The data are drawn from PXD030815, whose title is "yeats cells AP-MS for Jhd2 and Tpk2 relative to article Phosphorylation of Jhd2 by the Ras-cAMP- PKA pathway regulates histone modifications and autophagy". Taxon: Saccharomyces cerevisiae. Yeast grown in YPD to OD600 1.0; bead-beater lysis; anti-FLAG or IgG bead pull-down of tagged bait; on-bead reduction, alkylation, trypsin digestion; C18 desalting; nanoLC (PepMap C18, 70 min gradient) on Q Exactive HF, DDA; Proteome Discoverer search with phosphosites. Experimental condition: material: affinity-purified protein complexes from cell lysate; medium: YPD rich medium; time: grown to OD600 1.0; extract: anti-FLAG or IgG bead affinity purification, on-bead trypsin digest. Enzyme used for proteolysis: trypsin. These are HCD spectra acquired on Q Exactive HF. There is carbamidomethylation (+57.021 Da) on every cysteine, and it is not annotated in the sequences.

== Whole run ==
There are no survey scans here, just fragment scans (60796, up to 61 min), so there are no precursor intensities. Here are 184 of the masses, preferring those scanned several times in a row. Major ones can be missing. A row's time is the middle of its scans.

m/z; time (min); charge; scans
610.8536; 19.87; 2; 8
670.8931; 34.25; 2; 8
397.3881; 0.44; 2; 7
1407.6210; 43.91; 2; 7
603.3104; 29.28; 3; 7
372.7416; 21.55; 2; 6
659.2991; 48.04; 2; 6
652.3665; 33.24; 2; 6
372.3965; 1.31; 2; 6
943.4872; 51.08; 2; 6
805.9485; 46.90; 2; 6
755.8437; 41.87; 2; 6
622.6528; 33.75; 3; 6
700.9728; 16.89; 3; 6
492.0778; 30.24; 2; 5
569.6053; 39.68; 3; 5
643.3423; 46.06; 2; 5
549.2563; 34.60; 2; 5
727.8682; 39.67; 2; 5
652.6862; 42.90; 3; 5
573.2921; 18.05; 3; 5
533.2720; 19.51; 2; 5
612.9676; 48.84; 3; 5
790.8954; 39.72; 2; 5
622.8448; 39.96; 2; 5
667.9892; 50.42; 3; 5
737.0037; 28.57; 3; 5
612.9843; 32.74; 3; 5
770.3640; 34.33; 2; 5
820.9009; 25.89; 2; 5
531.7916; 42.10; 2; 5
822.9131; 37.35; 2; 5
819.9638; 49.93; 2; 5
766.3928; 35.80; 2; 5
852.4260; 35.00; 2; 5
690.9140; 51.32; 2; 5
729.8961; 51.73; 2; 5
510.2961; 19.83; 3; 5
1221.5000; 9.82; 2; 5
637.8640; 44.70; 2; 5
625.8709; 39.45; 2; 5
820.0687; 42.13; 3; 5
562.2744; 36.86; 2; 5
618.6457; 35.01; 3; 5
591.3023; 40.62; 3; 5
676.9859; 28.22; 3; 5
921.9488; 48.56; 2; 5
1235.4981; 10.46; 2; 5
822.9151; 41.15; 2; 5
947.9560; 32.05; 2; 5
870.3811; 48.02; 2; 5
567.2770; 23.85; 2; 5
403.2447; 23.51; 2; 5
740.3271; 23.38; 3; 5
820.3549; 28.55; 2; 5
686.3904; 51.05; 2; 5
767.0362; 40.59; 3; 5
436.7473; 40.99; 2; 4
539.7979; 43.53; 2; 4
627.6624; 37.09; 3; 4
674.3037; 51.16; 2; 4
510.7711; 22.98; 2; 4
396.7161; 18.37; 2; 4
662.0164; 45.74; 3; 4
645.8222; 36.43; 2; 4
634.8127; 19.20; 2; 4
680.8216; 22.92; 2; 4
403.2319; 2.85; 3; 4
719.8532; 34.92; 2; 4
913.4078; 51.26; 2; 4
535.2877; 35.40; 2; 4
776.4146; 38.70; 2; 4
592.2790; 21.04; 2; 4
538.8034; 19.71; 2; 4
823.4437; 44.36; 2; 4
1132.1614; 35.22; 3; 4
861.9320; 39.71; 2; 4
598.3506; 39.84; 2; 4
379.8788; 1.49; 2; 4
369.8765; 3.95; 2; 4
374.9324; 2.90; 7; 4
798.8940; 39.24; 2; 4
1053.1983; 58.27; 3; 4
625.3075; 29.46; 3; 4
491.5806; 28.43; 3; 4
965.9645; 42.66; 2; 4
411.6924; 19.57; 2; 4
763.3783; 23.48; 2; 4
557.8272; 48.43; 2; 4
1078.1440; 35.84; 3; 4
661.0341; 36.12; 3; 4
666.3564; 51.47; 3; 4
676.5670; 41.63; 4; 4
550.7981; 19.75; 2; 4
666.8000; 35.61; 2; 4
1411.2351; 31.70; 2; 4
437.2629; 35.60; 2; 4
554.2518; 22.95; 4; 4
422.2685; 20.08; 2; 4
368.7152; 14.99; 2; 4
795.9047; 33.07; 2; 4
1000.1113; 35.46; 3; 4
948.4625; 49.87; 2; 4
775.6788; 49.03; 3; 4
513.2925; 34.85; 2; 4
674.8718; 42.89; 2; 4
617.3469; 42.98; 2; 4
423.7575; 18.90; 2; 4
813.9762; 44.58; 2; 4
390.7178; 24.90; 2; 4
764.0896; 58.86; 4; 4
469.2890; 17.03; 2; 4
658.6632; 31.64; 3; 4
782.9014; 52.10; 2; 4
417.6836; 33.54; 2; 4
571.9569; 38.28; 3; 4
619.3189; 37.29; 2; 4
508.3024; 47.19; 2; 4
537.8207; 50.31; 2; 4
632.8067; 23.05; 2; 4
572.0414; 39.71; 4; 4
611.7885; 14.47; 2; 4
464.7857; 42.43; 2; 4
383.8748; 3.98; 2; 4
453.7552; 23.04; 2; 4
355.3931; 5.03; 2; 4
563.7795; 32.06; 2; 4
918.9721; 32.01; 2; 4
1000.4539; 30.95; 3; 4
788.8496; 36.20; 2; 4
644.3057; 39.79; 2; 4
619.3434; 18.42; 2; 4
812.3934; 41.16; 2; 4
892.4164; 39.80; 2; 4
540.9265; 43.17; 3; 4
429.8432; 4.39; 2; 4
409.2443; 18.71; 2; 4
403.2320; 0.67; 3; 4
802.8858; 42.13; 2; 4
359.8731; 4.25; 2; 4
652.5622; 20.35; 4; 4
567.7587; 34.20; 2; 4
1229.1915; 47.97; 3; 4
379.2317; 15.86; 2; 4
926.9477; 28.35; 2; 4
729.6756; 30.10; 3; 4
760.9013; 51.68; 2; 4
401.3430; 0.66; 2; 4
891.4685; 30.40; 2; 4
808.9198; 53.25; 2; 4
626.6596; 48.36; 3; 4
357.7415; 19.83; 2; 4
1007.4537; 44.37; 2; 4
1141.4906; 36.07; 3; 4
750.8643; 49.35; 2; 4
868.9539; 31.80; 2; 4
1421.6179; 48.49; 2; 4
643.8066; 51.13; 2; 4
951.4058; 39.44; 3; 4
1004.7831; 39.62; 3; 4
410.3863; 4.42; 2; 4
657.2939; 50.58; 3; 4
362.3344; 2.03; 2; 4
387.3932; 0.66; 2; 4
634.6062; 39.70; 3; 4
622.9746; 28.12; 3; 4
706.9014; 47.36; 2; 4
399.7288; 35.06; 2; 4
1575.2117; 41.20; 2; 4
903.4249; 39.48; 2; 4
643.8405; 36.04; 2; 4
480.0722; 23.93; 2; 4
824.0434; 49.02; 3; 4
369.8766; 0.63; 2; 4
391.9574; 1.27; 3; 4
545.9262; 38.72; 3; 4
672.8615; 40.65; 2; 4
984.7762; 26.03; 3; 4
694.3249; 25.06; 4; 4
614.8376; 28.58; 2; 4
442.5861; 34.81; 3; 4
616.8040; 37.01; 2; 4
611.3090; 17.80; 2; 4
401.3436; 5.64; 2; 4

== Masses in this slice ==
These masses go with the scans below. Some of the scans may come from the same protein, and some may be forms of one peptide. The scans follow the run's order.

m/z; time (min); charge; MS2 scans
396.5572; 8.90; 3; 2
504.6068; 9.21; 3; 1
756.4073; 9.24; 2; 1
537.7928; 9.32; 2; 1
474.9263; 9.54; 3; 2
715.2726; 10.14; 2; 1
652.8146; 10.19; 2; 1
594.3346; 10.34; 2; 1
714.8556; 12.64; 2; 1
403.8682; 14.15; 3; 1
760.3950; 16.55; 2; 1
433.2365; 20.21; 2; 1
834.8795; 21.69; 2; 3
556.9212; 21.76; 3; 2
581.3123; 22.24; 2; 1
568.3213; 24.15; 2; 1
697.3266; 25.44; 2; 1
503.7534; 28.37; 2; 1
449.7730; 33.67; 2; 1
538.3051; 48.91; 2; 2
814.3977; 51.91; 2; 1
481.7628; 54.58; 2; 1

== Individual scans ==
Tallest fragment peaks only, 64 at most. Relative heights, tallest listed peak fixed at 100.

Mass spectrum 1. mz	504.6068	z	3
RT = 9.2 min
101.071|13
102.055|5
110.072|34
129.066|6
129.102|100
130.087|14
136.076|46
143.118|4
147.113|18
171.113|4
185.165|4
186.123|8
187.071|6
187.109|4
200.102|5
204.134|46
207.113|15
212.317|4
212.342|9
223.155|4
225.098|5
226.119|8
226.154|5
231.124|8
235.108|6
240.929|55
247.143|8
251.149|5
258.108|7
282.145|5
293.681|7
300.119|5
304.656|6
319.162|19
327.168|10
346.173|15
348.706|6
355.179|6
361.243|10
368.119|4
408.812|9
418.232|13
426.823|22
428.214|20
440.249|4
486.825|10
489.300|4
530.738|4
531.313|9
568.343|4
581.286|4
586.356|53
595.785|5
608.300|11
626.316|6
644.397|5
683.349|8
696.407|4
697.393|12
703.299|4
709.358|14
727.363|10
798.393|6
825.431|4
Fragment annotation: 129.102 -> y1-H2O, 586.356 -> y5, 428.214 -> b4, 147.113 -> y1, 709.358 -> b7-H2O, 130.087 -> y1-NH3, 101.071 -> imm(Q), 697.393 -> y6-NH3, 608.300 -> b6-H2O, 327.168 -> internal PQT, 361.243 -> y3, 727.363 -> b7, 683.349 -> b13++, 293.681 -> y5++, 798.393 -> b8, 355.179 -> b7-H2O++, 626.316 -> b6, 348.706 -> y6-H2O++, 304.656 -> b6-H2O++, 300.119 -> internal PSD, 226.154 -> b2, 489.300 -> y4, 440.249 -> internal PQTL, 696.407 -> y6-H2O, 568.343 -> y5-H2O
What it could be:
1) KPSDPTTAQPQTLK - very strong
From: Isocitrate dehydrogenase [NADP], mitochondrial (IDP1, P21954)

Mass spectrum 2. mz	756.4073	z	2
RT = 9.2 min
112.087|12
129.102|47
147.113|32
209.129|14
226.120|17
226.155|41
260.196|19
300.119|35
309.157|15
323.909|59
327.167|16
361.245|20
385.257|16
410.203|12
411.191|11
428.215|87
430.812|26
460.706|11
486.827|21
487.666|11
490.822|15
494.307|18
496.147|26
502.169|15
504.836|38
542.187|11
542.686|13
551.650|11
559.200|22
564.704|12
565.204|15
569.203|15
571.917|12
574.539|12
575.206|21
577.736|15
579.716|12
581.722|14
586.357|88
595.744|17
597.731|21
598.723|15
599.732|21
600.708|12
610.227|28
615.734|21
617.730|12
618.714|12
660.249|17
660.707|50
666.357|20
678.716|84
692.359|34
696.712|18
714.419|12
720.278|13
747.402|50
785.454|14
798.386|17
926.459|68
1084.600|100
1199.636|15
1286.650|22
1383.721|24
Same neutral mass as scan 1, at another charge and at about the same time. Shared peaks include scan 1's b2, b4, y1, y3 and y5.
Fragment annotation: 1084.600 -> y10, 586.357 -> y5, 428.215 -> b4, 926.459 -> b9, 747.402 -> precursor-H2O++, 129.102 -> y1-H2O, 226.155 -> b2, 300.119 -> internal PSD, 692.359 -> y13++, 147.113 -> y1, 1383.721 -> y13, 1286.650 -> y12, 361.245 -> y3, 260.196 -> y2, 226.120 -> internal QP, 327.167 -> internal PQT, 309.157 -> internal PQT-H2O, 1199.636 -> y11, 209.129 -> b2-NH3, 785.454 -> y7, 714.419 -> y6, 410.203 -> b4-H2O, 411.191 -> b4-NH3
What it could be:
1) KPSDPTTAQPQTLK - very strong
From: Isocitrate dehydrogenase [NADP], mitochondrial (IDP1, P21954)

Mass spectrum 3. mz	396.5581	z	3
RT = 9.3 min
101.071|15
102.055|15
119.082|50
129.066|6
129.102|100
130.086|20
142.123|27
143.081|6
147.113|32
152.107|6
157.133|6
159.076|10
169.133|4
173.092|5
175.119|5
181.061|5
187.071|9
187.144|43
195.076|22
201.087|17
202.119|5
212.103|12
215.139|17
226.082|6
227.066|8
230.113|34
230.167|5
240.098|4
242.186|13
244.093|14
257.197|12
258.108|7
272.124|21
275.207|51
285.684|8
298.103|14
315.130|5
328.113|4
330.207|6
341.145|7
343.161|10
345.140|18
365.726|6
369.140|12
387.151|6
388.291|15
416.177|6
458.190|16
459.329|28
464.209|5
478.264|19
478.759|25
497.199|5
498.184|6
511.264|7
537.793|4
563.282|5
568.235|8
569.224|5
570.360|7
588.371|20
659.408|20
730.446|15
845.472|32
Fragment annotation: 129.102 -> y1-H2O, 275.207 -> y2, 187.144 -> a2, 845.472 -> y8, 147.113 -> y1, 459.329 -> y4, 478.759 -> y9-NH3++, 272.124 -> internal AAE, 130.086 -> y1-NH3, 659.408 -> y6, 588.371 -> y5, 478.264 -> y9-H2O++, 345.140 -> internal TQD, 215.139 -> b2, 730.446 -> y7, 101.071 -> imm(Q), 102.055 -> imm(E), 388.291 -> y3, 257.197 -> y2-H2O, 343.161 -> internal AAEA, 285.684 -> y5-H2O++, 258.108 -> internal DAA, 570.360 -> y5-H2O, 387.151 -> internal DAAE, 365.726 -> y7++, 416.177 -> internal TQDA, 330.207 -> y6++, 315.130 -> internal QDA, 230.167 -> y4++, 537.793 -> y10++
What it could be:
1) ITQDAAEAIKK - very strong
From: Isocitrate dehydrogenase [NADP], mitochondrial (IDP1, P21954)

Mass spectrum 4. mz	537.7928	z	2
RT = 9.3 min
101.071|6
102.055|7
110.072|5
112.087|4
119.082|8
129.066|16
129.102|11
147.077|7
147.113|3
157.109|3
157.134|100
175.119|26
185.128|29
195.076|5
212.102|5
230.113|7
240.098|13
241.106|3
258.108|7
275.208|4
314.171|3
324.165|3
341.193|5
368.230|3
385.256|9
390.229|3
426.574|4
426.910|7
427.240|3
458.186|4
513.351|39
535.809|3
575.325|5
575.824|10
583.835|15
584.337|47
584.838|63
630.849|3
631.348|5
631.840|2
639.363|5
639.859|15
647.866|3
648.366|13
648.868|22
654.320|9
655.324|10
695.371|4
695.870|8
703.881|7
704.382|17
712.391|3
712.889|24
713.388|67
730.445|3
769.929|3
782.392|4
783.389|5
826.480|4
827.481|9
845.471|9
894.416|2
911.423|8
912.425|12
Fragment annotation: 129.102 -> y1-H2O, 845.471 -> y8, 102.055 -> imm(E), 230.113 -> b2, 101.071 -> imm(Q), 212.102 -> b2-H2O, 275.208 -> y2, 730.445 -> y7, 147.113 -> y1
What it could be:
1) TQDAAEAIKK - very weak
From: Isocitrate dehydrogenase [NADP], mitochondrial (IDP1, P21954), if the peptide is right

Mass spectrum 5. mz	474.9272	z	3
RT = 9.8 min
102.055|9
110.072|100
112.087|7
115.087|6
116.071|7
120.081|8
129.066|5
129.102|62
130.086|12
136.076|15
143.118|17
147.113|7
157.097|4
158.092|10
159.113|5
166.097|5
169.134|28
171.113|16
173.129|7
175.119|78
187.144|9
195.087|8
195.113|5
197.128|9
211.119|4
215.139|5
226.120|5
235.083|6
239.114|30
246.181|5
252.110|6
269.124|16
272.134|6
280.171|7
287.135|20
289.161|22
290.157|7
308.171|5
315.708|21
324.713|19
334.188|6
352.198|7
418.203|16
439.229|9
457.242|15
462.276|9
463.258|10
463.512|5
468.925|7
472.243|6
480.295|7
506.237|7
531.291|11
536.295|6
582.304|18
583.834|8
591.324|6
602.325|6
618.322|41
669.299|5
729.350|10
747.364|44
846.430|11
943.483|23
Fragment annotation: 110.072 -> imm(H), 175.119 -> y1, 747.364 -> y6, 618.322 -> y5, 239.114 -> b2, 169.134 -> internal PV-CO, 943.483 -> y8, 289.161 -> y2, 418.203 -> y3, 531.291 -> y4, 846.430 -> y7, 729.350 -> y6-H2O, 463.258 -> b4-NH3, 158.092 -> y1-NH3, 102.055 -> imm(E), 197.128 -> internal PV, 187.144 -> internal TI-CO, 462.276 -> b4-H2O, 583.834 -> y10-H2O++, 112.087 -> imm(R-NH3), 352.198 -> b3, 480.295 -> b4, 280.171 -> b5-H2O++, 468.925 -> precursor-H2O+++, 536.295 -> y9++, 272.134 -> y2-NH3, 334.188 -> b3-H2O, 472.243 -> y8++, 215.139 -> internal TI, 211.119 -> a2
What it could be:
1) HTIKPVESIENR - very strong
From: Protein SGT1 (SGT1, Q08446)

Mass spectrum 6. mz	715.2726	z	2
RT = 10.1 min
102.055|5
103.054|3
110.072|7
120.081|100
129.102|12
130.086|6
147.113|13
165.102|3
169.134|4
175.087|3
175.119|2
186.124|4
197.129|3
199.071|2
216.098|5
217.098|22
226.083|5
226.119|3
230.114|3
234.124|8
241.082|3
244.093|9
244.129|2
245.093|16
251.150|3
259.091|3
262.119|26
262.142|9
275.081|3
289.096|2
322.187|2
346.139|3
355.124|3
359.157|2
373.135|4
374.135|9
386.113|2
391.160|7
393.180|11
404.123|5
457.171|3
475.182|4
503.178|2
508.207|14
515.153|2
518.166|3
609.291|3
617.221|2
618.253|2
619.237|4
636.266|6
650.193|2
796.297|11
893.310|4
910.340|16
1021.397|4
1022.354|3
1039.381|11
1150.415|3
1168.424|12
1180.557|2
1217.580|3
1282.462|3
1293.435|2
Fragment annotation: 120.081 -> imm(F), 262.119 -> b2, 245.093 -> b2-NH3, 910.340 -> y7, 508.207 -> y4, 147.113 -> y1, 129.102 -> y1-H2O, 393.180 -> y3, 796.297 -> y6, 1039.381 -> y8, 244.093 -> internal NE, 262.142 -> y2, 374.135 -> b3-NH3, 234.124 -> a2, 391.160 -> b3, 636.266 -> y5, 130.086 -> y1-NH3, 404.123 -> internal ENC, 216.098 -> internal NE-CO, 226.083 -> internal NE-H2O, 102.055 -> imm(E), 619.237 -> y5-NH3, 373.135 -> internal NEE, 893.310 -> y7-NH3, 518.166 -> internal NCQD, 355.124 -> internal NEE-H2O, 1282.462 -> y10, 241.082 -> internal EE-H2O, 275.081 -> internal NC, 259.091 -> internal EE, 1022.354 -> y8-NH3, 289.096 -> internal CQ, 618.253 -> y5-H2O, 386.113 -> internal ENC-H2O, 503.178 -> b4-NH3, 244.129 -> y2-H2O, 617.221 -> b5-NH3
What it could be:
1) FNEENCQDMDK - very strong
From: CCA tRNA nucleotidyltransferase, mitochondrial (CCA1, P21269)

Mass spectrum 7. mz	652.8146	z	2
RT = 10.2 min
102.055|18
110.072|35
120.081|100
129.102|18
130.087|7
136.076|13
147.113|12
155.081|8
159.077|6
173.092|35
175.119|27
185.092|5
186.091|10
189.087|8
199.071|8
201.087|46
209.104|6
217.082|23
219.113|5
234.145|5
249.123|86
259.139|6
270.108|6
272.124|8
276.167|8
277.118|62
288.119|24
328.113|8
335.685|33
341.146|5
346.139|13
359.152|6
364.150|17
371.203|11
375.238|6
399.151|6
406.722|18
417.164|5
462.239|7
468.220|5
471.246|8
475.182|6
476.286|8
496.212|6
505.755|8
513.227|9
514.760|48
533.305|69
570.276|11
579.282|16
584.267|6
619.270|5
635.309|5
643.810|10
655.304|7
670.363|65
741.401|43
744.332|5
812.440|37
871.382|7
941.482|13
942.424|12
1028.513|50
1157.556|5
Fragment annotation: 120.081 -> imm(F), 249.123 -> a2, 533.305 -> y5, 670.363 -> y6, 277.118 -> b2, 1028.513 -> y10, 514.760 -> y10++, 201.087 -> internal EA, 741.401 -> y7, 812.440 -> y8, 173.092 -> internal EA-CO, 110.072 -> imm(H), 335.685 -> y6++, 175.119 -> y1, 288.119 -> internal SEA, 217.082 -> internal ES, 406.722 -> y8++, 102.055 -> imm(E), 364.150 -> b3, 579.282 -> y11++, 346.139 -> b3-H2O, 941.482 -> y9, 570.276 -> y11-H2O++, 371.203 -> y7++, 643.810 -> precursor-H2O++, 199.071 -> internal ES-H2O, 189.087 -> internal ES-CO, 505.755 -> y10-H2O++, 276.167 -> y2, 272.124 -> internal EAA, 476.286 -> y4, 471.246 -> y9++, 462.239 -> y9-H2O++, 475.182 -> b4-H2O, 259.139 -> y2-NH3, 270.108 -> internal SEA-H2O, 375.238 -> y3, 159.077 -> internal GT, 209.104 -> internal AH, 1157.556 -> y11, 417.164 -> internal ESEA
What it could be:
1) FESEAAHGTVTR - very strong
From: Isocitrate dehydrogenase [NADP], mitochondrial (IDP1, P21954) (or a close relative)

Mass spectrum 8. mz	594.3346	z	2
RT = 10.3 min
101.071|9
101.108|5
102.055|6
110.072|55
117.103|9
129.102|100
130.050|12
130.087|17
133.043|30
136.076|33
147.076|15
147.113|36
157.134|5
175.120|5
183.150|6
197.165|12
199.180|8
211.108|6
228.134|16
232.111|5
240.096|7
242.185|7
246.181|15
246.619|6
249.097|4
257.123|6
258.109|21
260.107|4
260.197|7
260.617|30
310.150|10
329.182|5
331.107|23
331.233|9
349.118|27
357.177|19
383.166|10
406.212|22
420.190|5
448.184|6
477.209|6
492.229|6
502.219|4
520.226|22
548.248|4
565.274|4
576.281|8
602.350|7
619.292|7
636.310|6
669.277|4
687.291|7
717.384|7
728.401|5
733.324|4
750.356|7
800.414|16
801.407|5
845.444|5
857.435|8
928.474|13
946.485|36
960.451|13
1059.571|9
Fragment annotation: 129.102 -> y1-H2O, 147.113 -> y1, 946.485 -> y9, 258.109 -> internal DAA, 130.087 -> y1-NH3, 928.474 -> b9, 1059.571 -> y10, 101.071 -> imm(Q), 331.233 -> y3, 857.435 -> b8, 242.185 -> b2, 602.350 -> y6, 717.384 -> y7, 260.197 -> y2, 102.055 -> imm(E), 101.108 -> a1, 329.182 -> b6++, 845.444 -> y8, 728.401 -> b7
What it could be:
1) KITQDAAEAIK - very strong
From: Isocitrate dehydrogenase [NADP], mitochondrial (IDP1, P21954)

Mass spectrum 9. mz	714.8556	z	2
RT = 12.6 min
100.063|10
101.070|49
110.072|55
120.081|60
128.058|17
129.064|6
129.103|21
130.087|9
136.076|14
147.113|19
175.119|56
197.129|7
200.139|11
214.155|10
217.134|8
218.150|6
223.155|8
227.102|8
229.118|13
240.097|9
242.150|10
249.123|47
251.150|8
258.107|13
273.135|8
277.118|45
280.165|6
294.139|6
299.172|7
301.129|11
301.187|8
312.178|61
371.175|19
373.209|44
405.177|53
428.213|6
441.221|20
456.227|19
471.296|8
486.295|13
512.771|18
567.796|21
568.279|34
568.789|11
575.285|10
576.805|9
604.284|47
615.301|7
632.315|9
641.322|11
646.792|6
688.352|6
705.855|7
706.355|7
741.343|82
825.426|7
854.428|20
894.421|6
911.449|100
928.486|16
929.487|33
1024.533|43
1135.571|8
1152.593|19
Fragment annotation: 911.449 -> y7, 741.343 -> y5, 312.178 -> y2, 120.081 -> imm(F), 175.119 -> y1, 110.072 -> imm(H), 405.177 -> b3, 101.070 -> imm(Q), 604.284 -> y4, 249.123 -> a2, 277.118 -> b2, 1024.533 -> y8, 567.796 -> y9-H2O++, 854.428 -> y6, 441.221 -> y3, 1152.593 -> y9, 371.175 -> y5++, 456.227 -> y7++, 512.771 -> y8++, 136.076 -> imm(Y), 258.107 -> internal EQ, 301.129 -> internal HY, 641.322 -> y10++, 575.285 -> b5, 242.150 -> internal QL, 214.155 -> internal QL-CO, 632.315 -> y10-H2O++, 240.097 -> internal EQ-H2O, 576.805 -> y9++, 1135.571 -> y9-NH3, 251.150 -> internal IH, 223.155 -> internal IH-CO, 273.135 -> internal HY-CO, 706.355 -> precursor-H2O++ isotope, 705.855 -> precursor-H2O++, 299.172 -> internal QLG, 825.426 -> b7, 894.421 -> y7-NH3, 428.213 -> internal EQLG
What it could be:
1) FEQLGIHYEHR - very strong
From: Isocitrate dehydrogenase [NADP], mitochondrial (IDP1, P21954)

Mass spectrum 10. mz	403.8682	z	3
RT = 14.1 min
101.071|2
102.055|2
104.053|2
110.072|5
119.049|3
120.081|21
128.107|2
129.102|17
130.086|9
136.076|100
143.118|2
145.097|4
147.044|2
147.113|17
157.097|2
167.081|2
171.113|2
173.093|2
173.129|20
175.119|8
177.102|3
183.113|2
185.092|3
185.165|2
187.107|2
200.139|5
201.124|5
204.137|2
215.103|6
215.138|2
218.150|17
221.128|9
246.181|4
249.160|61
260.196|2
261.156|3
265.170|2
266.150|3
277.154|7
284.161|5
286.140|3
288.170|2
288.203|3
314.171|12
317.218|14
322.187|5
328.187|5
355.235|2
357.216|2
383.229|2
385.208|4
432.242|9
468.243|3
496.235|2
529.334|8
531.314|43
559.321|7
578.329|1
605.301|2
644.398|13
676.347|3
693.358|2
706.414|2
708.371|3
Fragment annotation: 120.081 -> imm(F), 173.129 -> a2, 129.102 -> y1-H2O, 147.113 -> y1, 130.086 -> y1-NH3, 277.154 -> y2-NH3, 201.124 -> b2, 110.072 -> imm(H), 676.347 -> y6, 468.243 -> y4, 183.113 -> b2-H2O, 496.235 -> y9-H2O++, 605.301 -> b6, 102.055 -> imm(E)
What it could be:
1) SIEGFAHSSFK - moderate
From: Isocitrate dehydrogenase [NADP], mitochondrial (IDP1, P21954), if the peptide is right

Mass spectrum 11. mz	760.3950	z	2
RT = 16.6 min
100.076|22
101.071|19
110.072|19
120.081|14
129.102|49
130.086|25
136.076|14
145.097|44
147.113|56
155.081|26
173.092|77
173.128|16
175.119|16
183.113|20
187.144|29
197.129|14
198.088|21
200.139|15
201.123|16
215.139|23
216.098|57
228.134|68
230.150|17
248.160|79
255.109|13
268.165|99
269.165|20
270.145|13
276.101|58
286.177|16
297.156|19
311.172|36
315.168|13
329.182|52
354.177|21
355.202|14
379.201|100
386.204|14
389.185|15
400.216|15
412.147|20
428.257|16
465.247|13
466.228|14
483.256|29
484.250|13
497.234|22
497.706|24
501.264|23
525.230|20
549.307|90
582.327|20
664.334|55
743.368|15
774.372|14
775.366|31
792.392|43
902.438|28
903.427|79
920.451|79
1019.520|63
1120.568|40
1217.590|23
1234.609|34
Fragment annotation: 379.201 -> y3, 268.165 -> b3-H2O, 549.307 -> y5, 248.160 -> y2, 903.427 -> y8-NH3, 920.451 -> y8, 173.092 -> b2, 228.134 -> internal LN, 1019.520 -> y9, 216.098 -> internal NT, 147.113 -> y1, 664.334 -> y6, 329.182 -> internal TLN, 129.102 -> y1-H2O, 145.097 -> a2, 792.392 -> y7, 1120.568 -> y10, 311.172 -> internal TLN-H2O, 1234.609 -> y11, 775.366 -> y7-NH3, 483.256 -> b5-H2O, 187.144 -> internal TL-CO, 902.438 -> y8-H2O, 155.081 -> b2-H2O, 130.086 -> y1-NH3, 215.139 -> internal TL, 1217.590 -> y11-NH3, 501.264 -> b5, 198.088 -> internal NT-H2O, 183.113 -> internal TV-H2O, 582.327 -> b6-H2O, 101.071 -> imm(Q), 297.156 -> internal NTV-H2O, 230.150 -> y2-H2O, 173.128 -> internal TV-CO, 201.123 -> internal TV, 286.177 -> b3, 400.216 -> b4, 200.139 -> internal LN-CO, 197.129 -> internal TL-H2O, 315.168 -> internal NTV
What it could be:
1) ATLNTVQQDGIMTK - very strong
From: Isocitrate dehydrogenase [NADP], mitochondrial (IDP1, P21954)

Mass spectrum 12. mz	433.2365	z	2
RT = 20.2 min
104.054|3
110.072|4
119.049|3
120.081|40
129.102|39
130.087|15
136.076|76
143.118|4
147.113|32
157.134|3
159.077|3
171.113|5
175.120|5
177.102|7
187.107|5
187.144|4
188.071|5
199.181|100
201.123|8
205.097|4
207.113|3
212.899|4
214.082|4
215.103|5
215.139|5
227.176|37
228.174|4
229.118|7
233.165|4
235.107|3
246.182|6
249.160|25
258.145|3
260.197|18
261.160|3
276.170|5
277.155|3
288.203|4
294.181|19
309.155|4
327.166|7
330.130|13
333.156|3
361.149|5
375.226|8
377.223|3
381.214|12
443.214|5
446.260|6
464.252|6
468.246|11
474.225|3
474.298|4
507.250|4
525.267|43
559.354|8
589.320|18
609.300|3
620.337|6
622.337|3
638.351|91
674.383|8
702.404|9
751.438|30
Fragment annotation: 136.076 -> imm(Y), 129.102 -> y1-H2O, 147.113 -> y1, 249.160 -> a2, 589.320 -> y5, 260.197 -> y2, 130.087 -> y1-NH3, 330.130 -> internal DVD, 702.404 -> y6, 375.226 -> y3, 443.214 -> internal LDVD, 474.298 -> y4, 277.155 -> b2
What it could be:
1) YLDVDLK - very strong
From: Isocitrate dehydrogenase [NADP], mitochondrial (IDP1, P21954) (or a close relative)

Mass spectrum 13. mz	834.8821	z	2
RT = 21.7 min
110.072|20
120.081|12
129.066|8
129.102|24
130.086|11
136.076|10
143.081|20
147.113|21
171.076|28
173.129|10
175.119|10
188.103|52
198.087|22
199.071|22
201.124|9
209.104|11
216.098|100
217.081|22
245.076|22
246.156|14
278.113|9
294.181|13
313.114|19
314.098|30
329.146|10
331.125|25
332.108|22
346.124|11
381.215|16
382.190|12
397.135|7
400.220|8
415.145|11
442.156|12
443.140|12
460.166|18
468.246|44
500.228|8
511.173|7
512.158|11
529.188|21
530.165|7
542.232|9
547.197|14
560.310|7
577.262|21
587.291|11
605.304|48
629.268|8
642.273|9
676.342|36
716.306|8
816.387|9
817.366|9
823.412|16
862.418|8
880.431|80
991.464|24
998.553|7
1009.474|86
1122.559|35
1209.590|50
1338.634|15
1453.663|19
Fragment annotation: 216.098 -> b2, 1009.474 -> y9, 880.431 -> y8, 188.103 -> a2, 1209.590 -> y11, 605.304 -> y5, 468.246 -> y4, 676.342 -> y6, 1122.559 -> y10, 314.098 -> b3-NH3, 331.125 -> b3, 991.464 -> y9-H2O, 129.102 -> y1-H2O, 332.108 -> internal DES, 198.087 -> b2-H2O, 245.076 -> internal DE, 199.071 -> b2-NH3, 217.081 -> internal TD, 529.188 -> b5-H2O, 147.113 -> y1, 110.072 -> imm(H), 313.114 -> b3-H2O, 1453.663 -> y13, 460.166 -> b4, 381.215 -> y3, 823.412 -> y7, 1338.634 -> y12, 547.197 -> b5, 294.181 -> y2, 120.081 -> imm(F), 443.140 -> b4-NH3, 442.156 -> b4-H2O, 209.104 -> internal AH, 130.086 -> y1-NH3, 346.124 -> internal TDE, 587.291 -> y5-H2O, 173.129 -> internal SI-CO, 201.124 -> internal SI, 642.273 -> b6-H2O, 862.418 -> y8-H2O
What it could be:
1) NTDESIEGFAHSSFK - very strong
From: Isocitrate dehydrogenase [NADP], mitochondrial (IDP1, P21954)

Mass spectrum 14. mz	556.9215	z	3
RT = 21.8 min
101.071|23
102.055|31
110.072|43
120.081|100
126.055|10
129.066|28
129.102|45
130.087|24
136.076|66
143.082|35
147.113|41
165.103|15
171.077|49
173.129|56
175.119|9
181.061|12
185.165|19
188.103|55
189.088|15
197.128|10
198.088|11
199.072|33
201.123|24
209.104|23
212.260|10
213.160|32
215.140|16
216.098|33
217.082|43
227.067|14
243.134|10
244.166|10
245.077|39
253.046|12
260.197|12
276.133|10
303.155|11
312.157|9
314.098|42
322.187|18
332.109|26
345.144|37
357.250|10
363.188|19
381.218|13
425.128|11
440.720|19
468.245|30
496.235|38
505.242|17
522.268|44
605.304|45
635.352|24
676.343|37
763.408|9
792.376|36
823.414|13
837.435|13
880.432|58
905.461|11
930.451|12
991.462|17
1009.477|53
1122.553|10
Same neutral mass as scan 13, in a different charge state and at about the same time. Recurring here: that scan's y3, y4, y5, y6, y7, y8, y9 and y10.
Fragment annotation: 120.081 -> imm(F), 880.432 -> y8, 173.129 -> internal SI-CO, 188.103 -> a2, 1009.477 -> y9, 129.102 -> y1-H2O, 605.304 -> y5, 110.072 -> imm(H), 217.082 -> internal TD, 314.098 -> b3-NH3, 147.113 -> y1, 245.077 -> internal DE, 496.235 -> y9-H2O++, 676.343 -> y6, 216.098 -> b2, 199.072 -> b2-NH3, 102.055 -> imm(E), 468.245 -> y4, 332.109 -> internal DES, 130.087 -> y1-NH3, 201.123 -> internal SI, 209.104 -> internal AH, 440.720 -> y8++, 505.242 -> y9++, 991.462 -> y9-H2O, 215.140 -> internal IE-CO, 189.088 -> internal TD-CO, 227.067 -> internal DE-H2O, 381.218 -> y3, 823.414 -> y7, 303.155 -> y5++, 198.088 -> b2-H2O, 276.133 -> internal GFA, 243.134 -> internal IE, 1122.553 -> y10
What it could be:
1) NTDESIEGFAHSSFK - very strong
From: Isocitrate dehydrogenase [NADP], mitochondrial (IDP1, P21954)

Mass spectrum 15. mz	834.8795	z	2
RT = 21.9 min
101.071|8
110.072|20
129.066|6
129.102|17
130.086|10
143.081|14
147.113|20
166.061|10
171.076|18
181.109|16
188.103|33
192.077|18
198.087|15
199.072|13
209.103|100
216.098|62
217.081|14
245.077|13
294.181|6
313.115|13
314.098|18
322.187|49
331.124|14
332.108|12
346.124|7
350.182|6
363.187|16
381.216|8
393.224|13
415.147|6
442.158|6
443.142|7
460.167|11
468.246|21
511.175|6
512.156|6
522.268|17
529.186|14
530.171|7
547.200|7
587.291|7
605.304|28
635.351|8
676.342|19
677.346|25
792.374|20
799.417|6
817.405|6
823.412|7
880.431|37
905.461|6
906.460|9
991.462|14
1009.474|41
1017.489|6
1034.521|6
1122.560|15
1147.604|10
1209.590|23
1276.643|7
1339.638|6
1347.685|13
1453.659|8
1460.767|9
The same neutral mass as scan 14, in a different charge state and at about the same time. Shared peaks include scan 14's y3, y4, y5, y6, y7, y8, y9 and y10.
Fragment annotation: 209.103 -> internal AH, 216.098 -> b2, 1009.474 -> y9, 880.431 -> y8, 188.103 -> a2, 605.304 -> y5, 1209.590 -> y11, 468.246 -> y4, 110.072 -> imm(H), 147.113 -> y1, 676.342 -> y6, 314.098 -> b3-NH3, 129.102 -> y1-H2O, 181.109 -> internal AH-CO, 1122.560 -> y10, 198.087 -> b2-H2O, 217.081 -> internal TD, 331.124 -> b3, 991.462 -> y9-H2O, 529.186 -> b5-H2O, 199.072 -> b2-NH3, 313.115 -> b3-H2O, 245.077 -> internal DE, 332.108 -> internal DES, 460.167 -> b4, 130.086 -> y1-NH3, 1453.659 -> y13, 381.216 -> y3, 823.412 -> y7, 443.142 -> b4-NH3, 346.124 -> internal TDE, 587.291 -> y5-H2O, 547.200 -> b5, 530.171 -> b5-NH3, 294.181 -> y2, 442.158 -> b4-H2O
What it could be:
1) NTDESIEGFAHSSFK - very strong
From: Isocitrate dehydrogenase [NADP], mitochondrial (IDP1, P21954)

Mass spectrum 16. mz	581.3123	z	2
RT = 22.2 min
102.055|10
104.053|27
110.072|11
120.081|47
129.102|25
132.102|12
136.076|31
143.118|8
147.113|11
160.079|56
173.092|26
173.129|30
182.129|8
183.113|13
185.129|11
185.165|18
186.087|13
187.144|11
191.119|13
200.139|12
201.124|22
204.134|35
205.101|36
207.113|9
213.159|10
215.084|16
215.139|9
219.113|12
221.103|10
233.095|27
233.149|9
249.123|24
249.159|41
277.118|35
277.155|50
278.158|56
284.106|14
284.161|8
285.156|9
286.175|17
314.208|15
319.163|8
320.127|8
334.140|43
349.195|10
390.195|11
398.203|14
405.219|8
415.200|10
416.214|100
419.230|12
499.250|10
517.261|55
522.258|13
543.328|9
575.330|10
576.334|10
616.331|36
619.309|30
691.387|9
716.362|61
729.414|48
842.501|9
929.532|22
Fragment annotation: 416.214 -> y4, 517.261 -> y5, 729.414 -> y7, 616.331 -> y6, 205.101 -> a2, 204.134 -> y2, 104.053 -> imm(M), 233.095 -> b2, 129.102 -> y1-H2O, 929.532 -> y9, 215.084 -> b2-H2O, 314.208 -> internal SIL, 398.203 -> y4-H2O, 147.113 -> y1, 499.250 -> y5-H2O, 415.200 -> b4-H2O, 842.501 -> y8, 320.127 -> b3, 319.163 -> y3
What it could be:
1) MTSILVTPDGK - very strong
From: Isocitrate dehydrogenase [NADP], mitochondrial (IDP1, P21954)

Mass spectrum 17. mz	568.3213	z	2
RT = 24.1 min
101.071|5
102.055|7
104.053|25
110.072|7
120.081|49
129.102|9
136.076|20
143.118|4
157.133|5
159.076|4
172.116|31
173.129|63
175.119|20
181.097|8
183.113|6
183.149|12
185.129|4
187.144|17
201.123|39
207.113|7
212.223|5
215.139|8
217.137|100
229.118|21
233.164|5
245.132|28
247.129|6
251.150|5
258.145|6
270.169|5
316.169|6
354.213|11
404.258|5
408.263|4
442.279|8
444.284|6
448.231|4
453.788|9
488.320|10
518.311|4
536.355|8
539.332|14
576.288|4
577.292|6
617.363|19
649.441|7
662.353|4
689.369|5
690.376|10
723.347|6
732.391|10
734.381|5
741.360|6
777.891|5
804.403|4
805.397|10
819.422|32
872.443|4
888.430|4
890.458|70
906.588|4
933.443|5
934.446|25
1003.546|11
Fragment annotation: 136.076 -> imm(Y), 187.144 -> a2, 129.102 -> y1-H2O, 215.139 -> b2, 101.071 -> imm(Q)
What it could be:
1) TLSISYQVPK - weak
From: Protein SGT1 (SGT1, Q08446), if the peptide is right

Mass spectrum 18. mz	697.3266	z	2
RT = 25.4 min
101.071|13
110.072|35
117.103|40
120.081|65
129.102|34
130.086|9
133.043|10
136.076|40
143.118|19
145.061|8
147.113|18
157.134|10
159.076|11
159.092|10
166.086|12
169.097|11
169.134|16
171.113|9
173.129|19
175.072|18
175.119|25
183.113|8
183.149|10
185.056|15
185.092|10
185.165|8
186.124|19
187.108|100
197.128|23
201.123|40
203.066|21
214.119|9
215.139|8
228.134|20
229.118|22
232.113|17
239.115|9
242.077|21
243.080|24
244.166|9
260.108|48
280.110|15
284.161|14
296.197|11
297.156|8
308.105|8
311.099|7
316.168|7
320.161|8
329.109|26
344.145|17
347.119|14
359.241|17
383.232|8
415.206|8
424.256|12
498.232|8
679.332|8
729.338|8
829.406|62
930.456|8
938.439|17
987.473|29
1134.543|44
Fragment annotation: 120.081 -> imm(F), 829.406 -> y7, 260.108 -> b2, 1134.543 -> y10, 987.473 -> y9, 175.119 -> y1, 232.113 -> a2, 359.241 -> y3, 133.043 -> imm(C(cam)), 415.206 -> y7++, 930.456 -> y8
What it could be:
1) VCFGTPEEDALR - very strong
From: CCA tRNA nucleotidyltransferase, mitochondrial (CCA1, P21269)

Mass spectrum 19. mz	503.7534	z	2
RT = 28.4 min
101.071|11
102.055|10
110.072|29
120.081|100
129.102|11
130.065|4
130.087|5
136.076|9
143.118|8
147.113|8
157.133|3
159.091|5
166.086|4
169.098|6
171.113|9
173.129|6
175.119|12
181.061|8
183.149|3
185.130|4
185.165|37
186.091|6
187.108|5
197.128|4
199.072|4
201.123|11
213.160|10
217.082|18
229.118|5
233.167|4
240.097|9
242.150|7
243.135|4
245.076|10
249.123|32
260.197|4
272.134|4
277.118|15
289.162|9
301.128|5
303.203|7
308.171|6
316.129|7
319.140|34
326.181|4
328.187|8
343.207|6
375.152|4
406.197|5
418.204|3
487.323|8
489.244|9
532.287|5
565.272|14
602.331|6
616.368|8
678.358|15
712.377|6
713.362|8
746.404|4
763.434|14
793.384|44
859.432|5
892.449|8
Against scan 9, the neutral mass is about 422.20 Da lighter. Recurring here: scan 9's b2. Shifted by that mass: that scan's y5 to 319.140 (y2 here), y7 to 489.244 (y4 here), y8 to 602.331 (y5 here).
Fragment annotation: 120.081 -> imm(F), 319.140 -> y2, 249.123 -> a2, 110.072 -> imm(H), 277.118 -> b2, 101.071 -> imm(Q), 102.055 -> imm(E), 489.244 -> y4, 136.076 -> imm(Y), 713.362 -> y6-NH3, 602.331 -> y5, 308.171 -> internal GIH, 301.128 -> y2-H2O, 859.432 -> y7
What it could be:
1) FEQLGIHY - strong
From: Isocitrate dehydrogenase [NADP], mitochondrial (IDP1, P21954)

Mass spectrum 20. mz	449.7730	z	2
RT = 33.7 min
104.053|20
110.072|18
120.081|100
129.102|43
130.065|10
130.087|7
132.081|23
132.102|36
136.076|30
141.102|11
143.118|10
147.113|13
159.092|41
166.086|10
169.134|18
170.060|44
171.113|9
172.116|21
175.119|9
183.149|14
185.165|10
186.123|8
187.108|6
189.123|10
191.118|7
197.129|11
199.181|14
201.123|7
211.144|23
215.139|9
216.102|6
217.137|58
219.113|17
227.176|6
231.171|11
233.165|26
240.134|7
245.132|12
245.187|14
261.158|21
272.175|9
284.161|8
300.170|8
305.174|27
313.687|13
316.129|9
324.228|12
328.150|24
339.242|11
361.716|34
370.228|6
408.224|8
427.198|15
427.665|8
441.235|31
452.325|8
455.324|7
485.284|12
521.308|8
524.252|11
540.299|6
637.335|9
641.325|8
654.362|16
Fragment annotation: 159.092 -> imm(W), 132.102 -> y1, 654.362 -> b5, 427.198 -> b3-NH3, 245.187 -> y2, 524.252 -> b4-NH3, 316.129 -> b2, 637.335 -> b5-NH3, 455.324 -> y4, 227.176 -> y2-H2O
What it could be:
1) WEKPIII - weak
From: Isocitrate dehydrogenase [NADP], mitochondrial (IDP1, P21954) (or a close relative), if the peptide is right

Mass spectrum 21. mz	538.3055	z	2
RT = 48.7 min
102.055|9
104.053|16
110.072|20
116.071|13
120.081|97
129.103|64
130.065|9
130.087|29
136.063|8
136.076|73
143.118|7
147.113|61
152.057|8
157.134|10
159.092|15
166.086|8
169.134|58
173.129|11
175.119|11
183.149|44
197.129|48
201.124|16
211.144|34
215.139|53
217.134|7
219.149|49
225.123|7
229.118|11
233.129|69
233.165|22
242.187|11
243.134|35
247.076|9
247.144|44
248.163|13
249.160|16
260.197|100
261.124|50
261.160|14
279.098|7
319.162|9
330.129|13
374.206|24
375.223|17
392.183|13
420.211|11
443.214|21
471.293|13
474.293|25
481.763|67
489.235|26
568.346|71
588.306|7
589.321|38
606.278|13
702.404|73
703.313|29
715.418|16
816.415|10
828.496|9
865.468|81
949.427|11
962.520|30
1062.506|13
Relative to scan 12, this peptide measures about 210.14 Da heavier. The peaks in common include scan 12's y1, y2, y3, y4, y5 and y6.
Fragment annotation: 260.197 -> y2, 865.468 -> y7, 136.076 -> imm(Y), 702.404 -> y6, 481.763 -> y8++, 129.103 -> y1-H2O, 147.113 -> y1, 183.149 -> a2, 589.321 -> y5, 211.144 -> b2, 962.520 -> y8, 130.087 -> y1-NH3, 489.235 -> internal PYLD, 474.293 -> y4, 374.206 -> b3, 443.214 -> internal LDVD, 375.223 -> y3, 392.183 -> internal YLD, 330.129 -> internal DVD, 242.187 -> y2-H2O, 816.415 -> b7, 588.306 -> internal PYLDV
What it could be:
1) LPYLDVDLK - very strong
From: Isocitrate dehydrogenase [NADP], mitochondrial (IDP1, P21954) (or a close relative)

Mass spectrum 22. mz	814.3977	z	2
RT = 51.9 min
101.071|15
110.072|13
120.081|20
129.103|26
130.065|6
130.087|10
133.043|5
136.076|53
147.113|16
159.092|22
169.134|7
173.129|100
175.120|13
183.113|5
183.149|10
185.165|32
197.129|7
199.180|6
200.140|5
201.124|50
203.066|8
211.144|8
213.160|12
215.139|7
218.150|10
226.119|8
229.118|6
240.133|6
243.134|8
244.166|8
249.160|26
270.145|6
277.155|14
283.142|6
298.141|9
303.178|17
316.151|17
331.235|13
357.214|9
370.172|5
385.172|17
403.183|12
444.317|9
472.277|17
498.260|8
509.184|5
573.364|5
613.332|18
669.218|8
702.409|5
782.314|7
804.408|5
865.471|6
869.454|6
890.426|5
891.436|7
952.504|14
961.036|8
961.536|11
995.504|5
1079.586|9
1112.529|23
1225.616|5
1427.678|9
Fragment annotation: 173.129 -> a2, 136.076 -> imm(Y), 201.124 -> b2, 129.103 -> y1-H2O, 1112.529 -> y9, 385.172 -> b4-H2O, 316.151 -> b3, 147.113 -> y1, 952.504 -> y8, 331.235 -> y3, 403.183 -> b4, 130.087 -> y1-NH3, 218.150 -> y2, 1427.678 -> y12, 444.317 -> y4, 298.141 -> b3-H2O, 203.066 -> internal DS, 243.134 -> internal EI, 498.260 -> b5-H2O, 215.139 -> internal EI-CO, 865.471 -> y7, 573.364 -> y5, 702.409 -> y6, 200.140 -> y2-H2O, 1225.616 -> y10, 133.043 -> imm(C(cam)), 183.113 -> b2-H2O
What it could be:
1) TVDSICSYEEILAK - very strong
From: CCA tRNA nucleotidyltransferase, mitochondrial (CCA1, P21269)

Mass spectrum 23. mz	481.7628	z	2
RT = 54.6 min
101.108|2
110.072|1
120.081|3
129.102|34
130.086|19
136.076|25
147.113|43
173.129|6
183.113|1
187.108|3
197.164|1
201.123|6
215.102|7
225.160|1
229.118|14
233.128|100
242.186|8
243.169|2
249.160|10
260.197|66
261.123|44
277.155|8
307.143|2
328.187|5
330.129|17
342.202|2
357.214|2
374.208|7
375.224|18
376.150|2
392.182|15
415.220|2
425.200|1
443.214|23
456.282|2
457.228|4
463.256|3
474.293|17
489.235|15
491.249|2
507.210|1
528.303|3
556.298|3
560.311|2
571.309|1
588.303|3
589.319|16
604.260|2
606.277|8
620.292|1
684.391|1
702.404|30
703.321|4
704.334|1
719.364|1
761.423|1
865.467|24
Relative to scan 12, this peptide measures about 97.05 Da heavier. The peaks in common include scan 12's y1, y2, y3, y4, y5 and y6. Moved by the same mass: that scan's b2 to 374.208 (b3 here).
Fragment annotation: 233.128 -> a2, 260.197 -> y2, 261.123 -> b2, 147.113 -> y1, 129.102 -> y1-H2O, 702.404 -> y6, 136.076 -> imm(Y), 865.467 -> y7, 443.214 -> internal LDVD, 130.086 -> y1-NH3, 375.224 -> y3, 330.129 -> internal DVD, 474.293 -> y4, 589.319 -> y5, 392.182 -> internal YLD, 489.235 -> b4, 229.118 -> internal LD, 249.160 -> internal YL-CO, 277.155 -> internal YL, 242.186 -> y2-H2O, 374.208 -> b3, 215.102 -> internal DV, 201.123 -> internal LD-CO, 328.187 -> internal LDV, 187.108 -> internal DV-CO, 588.303 -> b5, 560.311 -> a5, 243.169 -> y2-NH3, 357.214 -> y3-H2O, 101.108 -> imm(K), 491.249 -> internal YLDV, 456.282 -> y4-H2O, 684.391 -> y6-H2O, 571.309 -> y5-H2O
What it could be:
1) PYLDVDLK - very strong
From: Isocitrate dehydrogenase [NADP], mitochondrial (IDP1, P21954) (or a close relative)

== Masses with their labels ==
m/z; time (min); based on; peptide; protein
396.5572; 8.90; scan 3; ITQDAAEAIKK; IDP1
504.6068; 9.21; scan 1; KPSDPTTAQPQTLK; IDP1
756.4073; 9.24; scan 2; KPSDPTTAQPQTLK; IDP1
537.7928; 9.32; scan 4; TQDAAEAIKK (only a guess); IDP1, if the peptide is right
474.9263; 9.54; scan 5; HTIKPVESIENR; SGT1
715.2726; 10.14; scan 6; FNEENCQDMDK; CCA1
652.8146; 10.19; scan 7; FESEAAHGTVTR; IDP1 (or a close relative)
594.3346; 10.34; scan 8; KITQDAAEAIK; IDP1
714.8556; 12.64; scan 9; FEQLGIHYEHR; IDP1
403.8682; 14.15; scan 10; SIEGFAHSSFK (uncertain); IDP1, if the peptide is right
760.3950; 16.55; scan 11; ATLNTVQQDGIMTK; IDP1
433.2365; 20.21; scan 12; YLDVDLK; IDP1 (or a close relative)
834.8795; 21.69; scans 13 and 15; NTDESIEGFAHSSFK; IDP1
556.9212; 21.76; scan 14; NTDESIEGFAHSSFK; IDP1
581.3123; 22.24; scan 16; MTSILVTPDGK; IDP1
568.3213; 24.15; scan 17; TLSISYQVPK (uncertain); SGT1, if the peptide is right
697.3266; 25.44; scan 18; VCFGTPEEDALR; CCA1
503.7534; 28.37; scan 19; FEQLGIHY; IDP1
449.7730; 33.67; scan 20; WEKPIII (uncertain); IDP1 (or a close relative), if the peptide is right
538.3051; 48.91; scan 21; LPYLDVDLK; IDP1 (or a close relative)
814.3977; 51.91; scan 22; TVDSICSYEEILAK; CCA1
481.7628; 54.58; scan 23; PYLDVDLK; IDP1 (or a close relative)

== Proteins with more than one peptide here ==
- Scans 1, 2, 3, 7, 8, 9, 11, 12, 13, 14, 15, 16, 19, 21 and 23: 12 peptides of Isocitrate dehydrogenase [NADP], mitochondrial (IDP1, P21954). These scans cover residues 48-56, 71-82, 173-186, 201-215, 256-266, 308-318, 320-331 and 379-392 of its 428 residues. 4 of the peptides could also come from a close relative. Scans 4, 10 and 20 may belong here too.
- Scans 6, 18 and 22: 3 peptides of CCA tRNA nucleotidyltransferase, mitochondrial (CCA1, P21269). These scans cover residues 160-171, 302-312 and 407-420 of its 546 residues.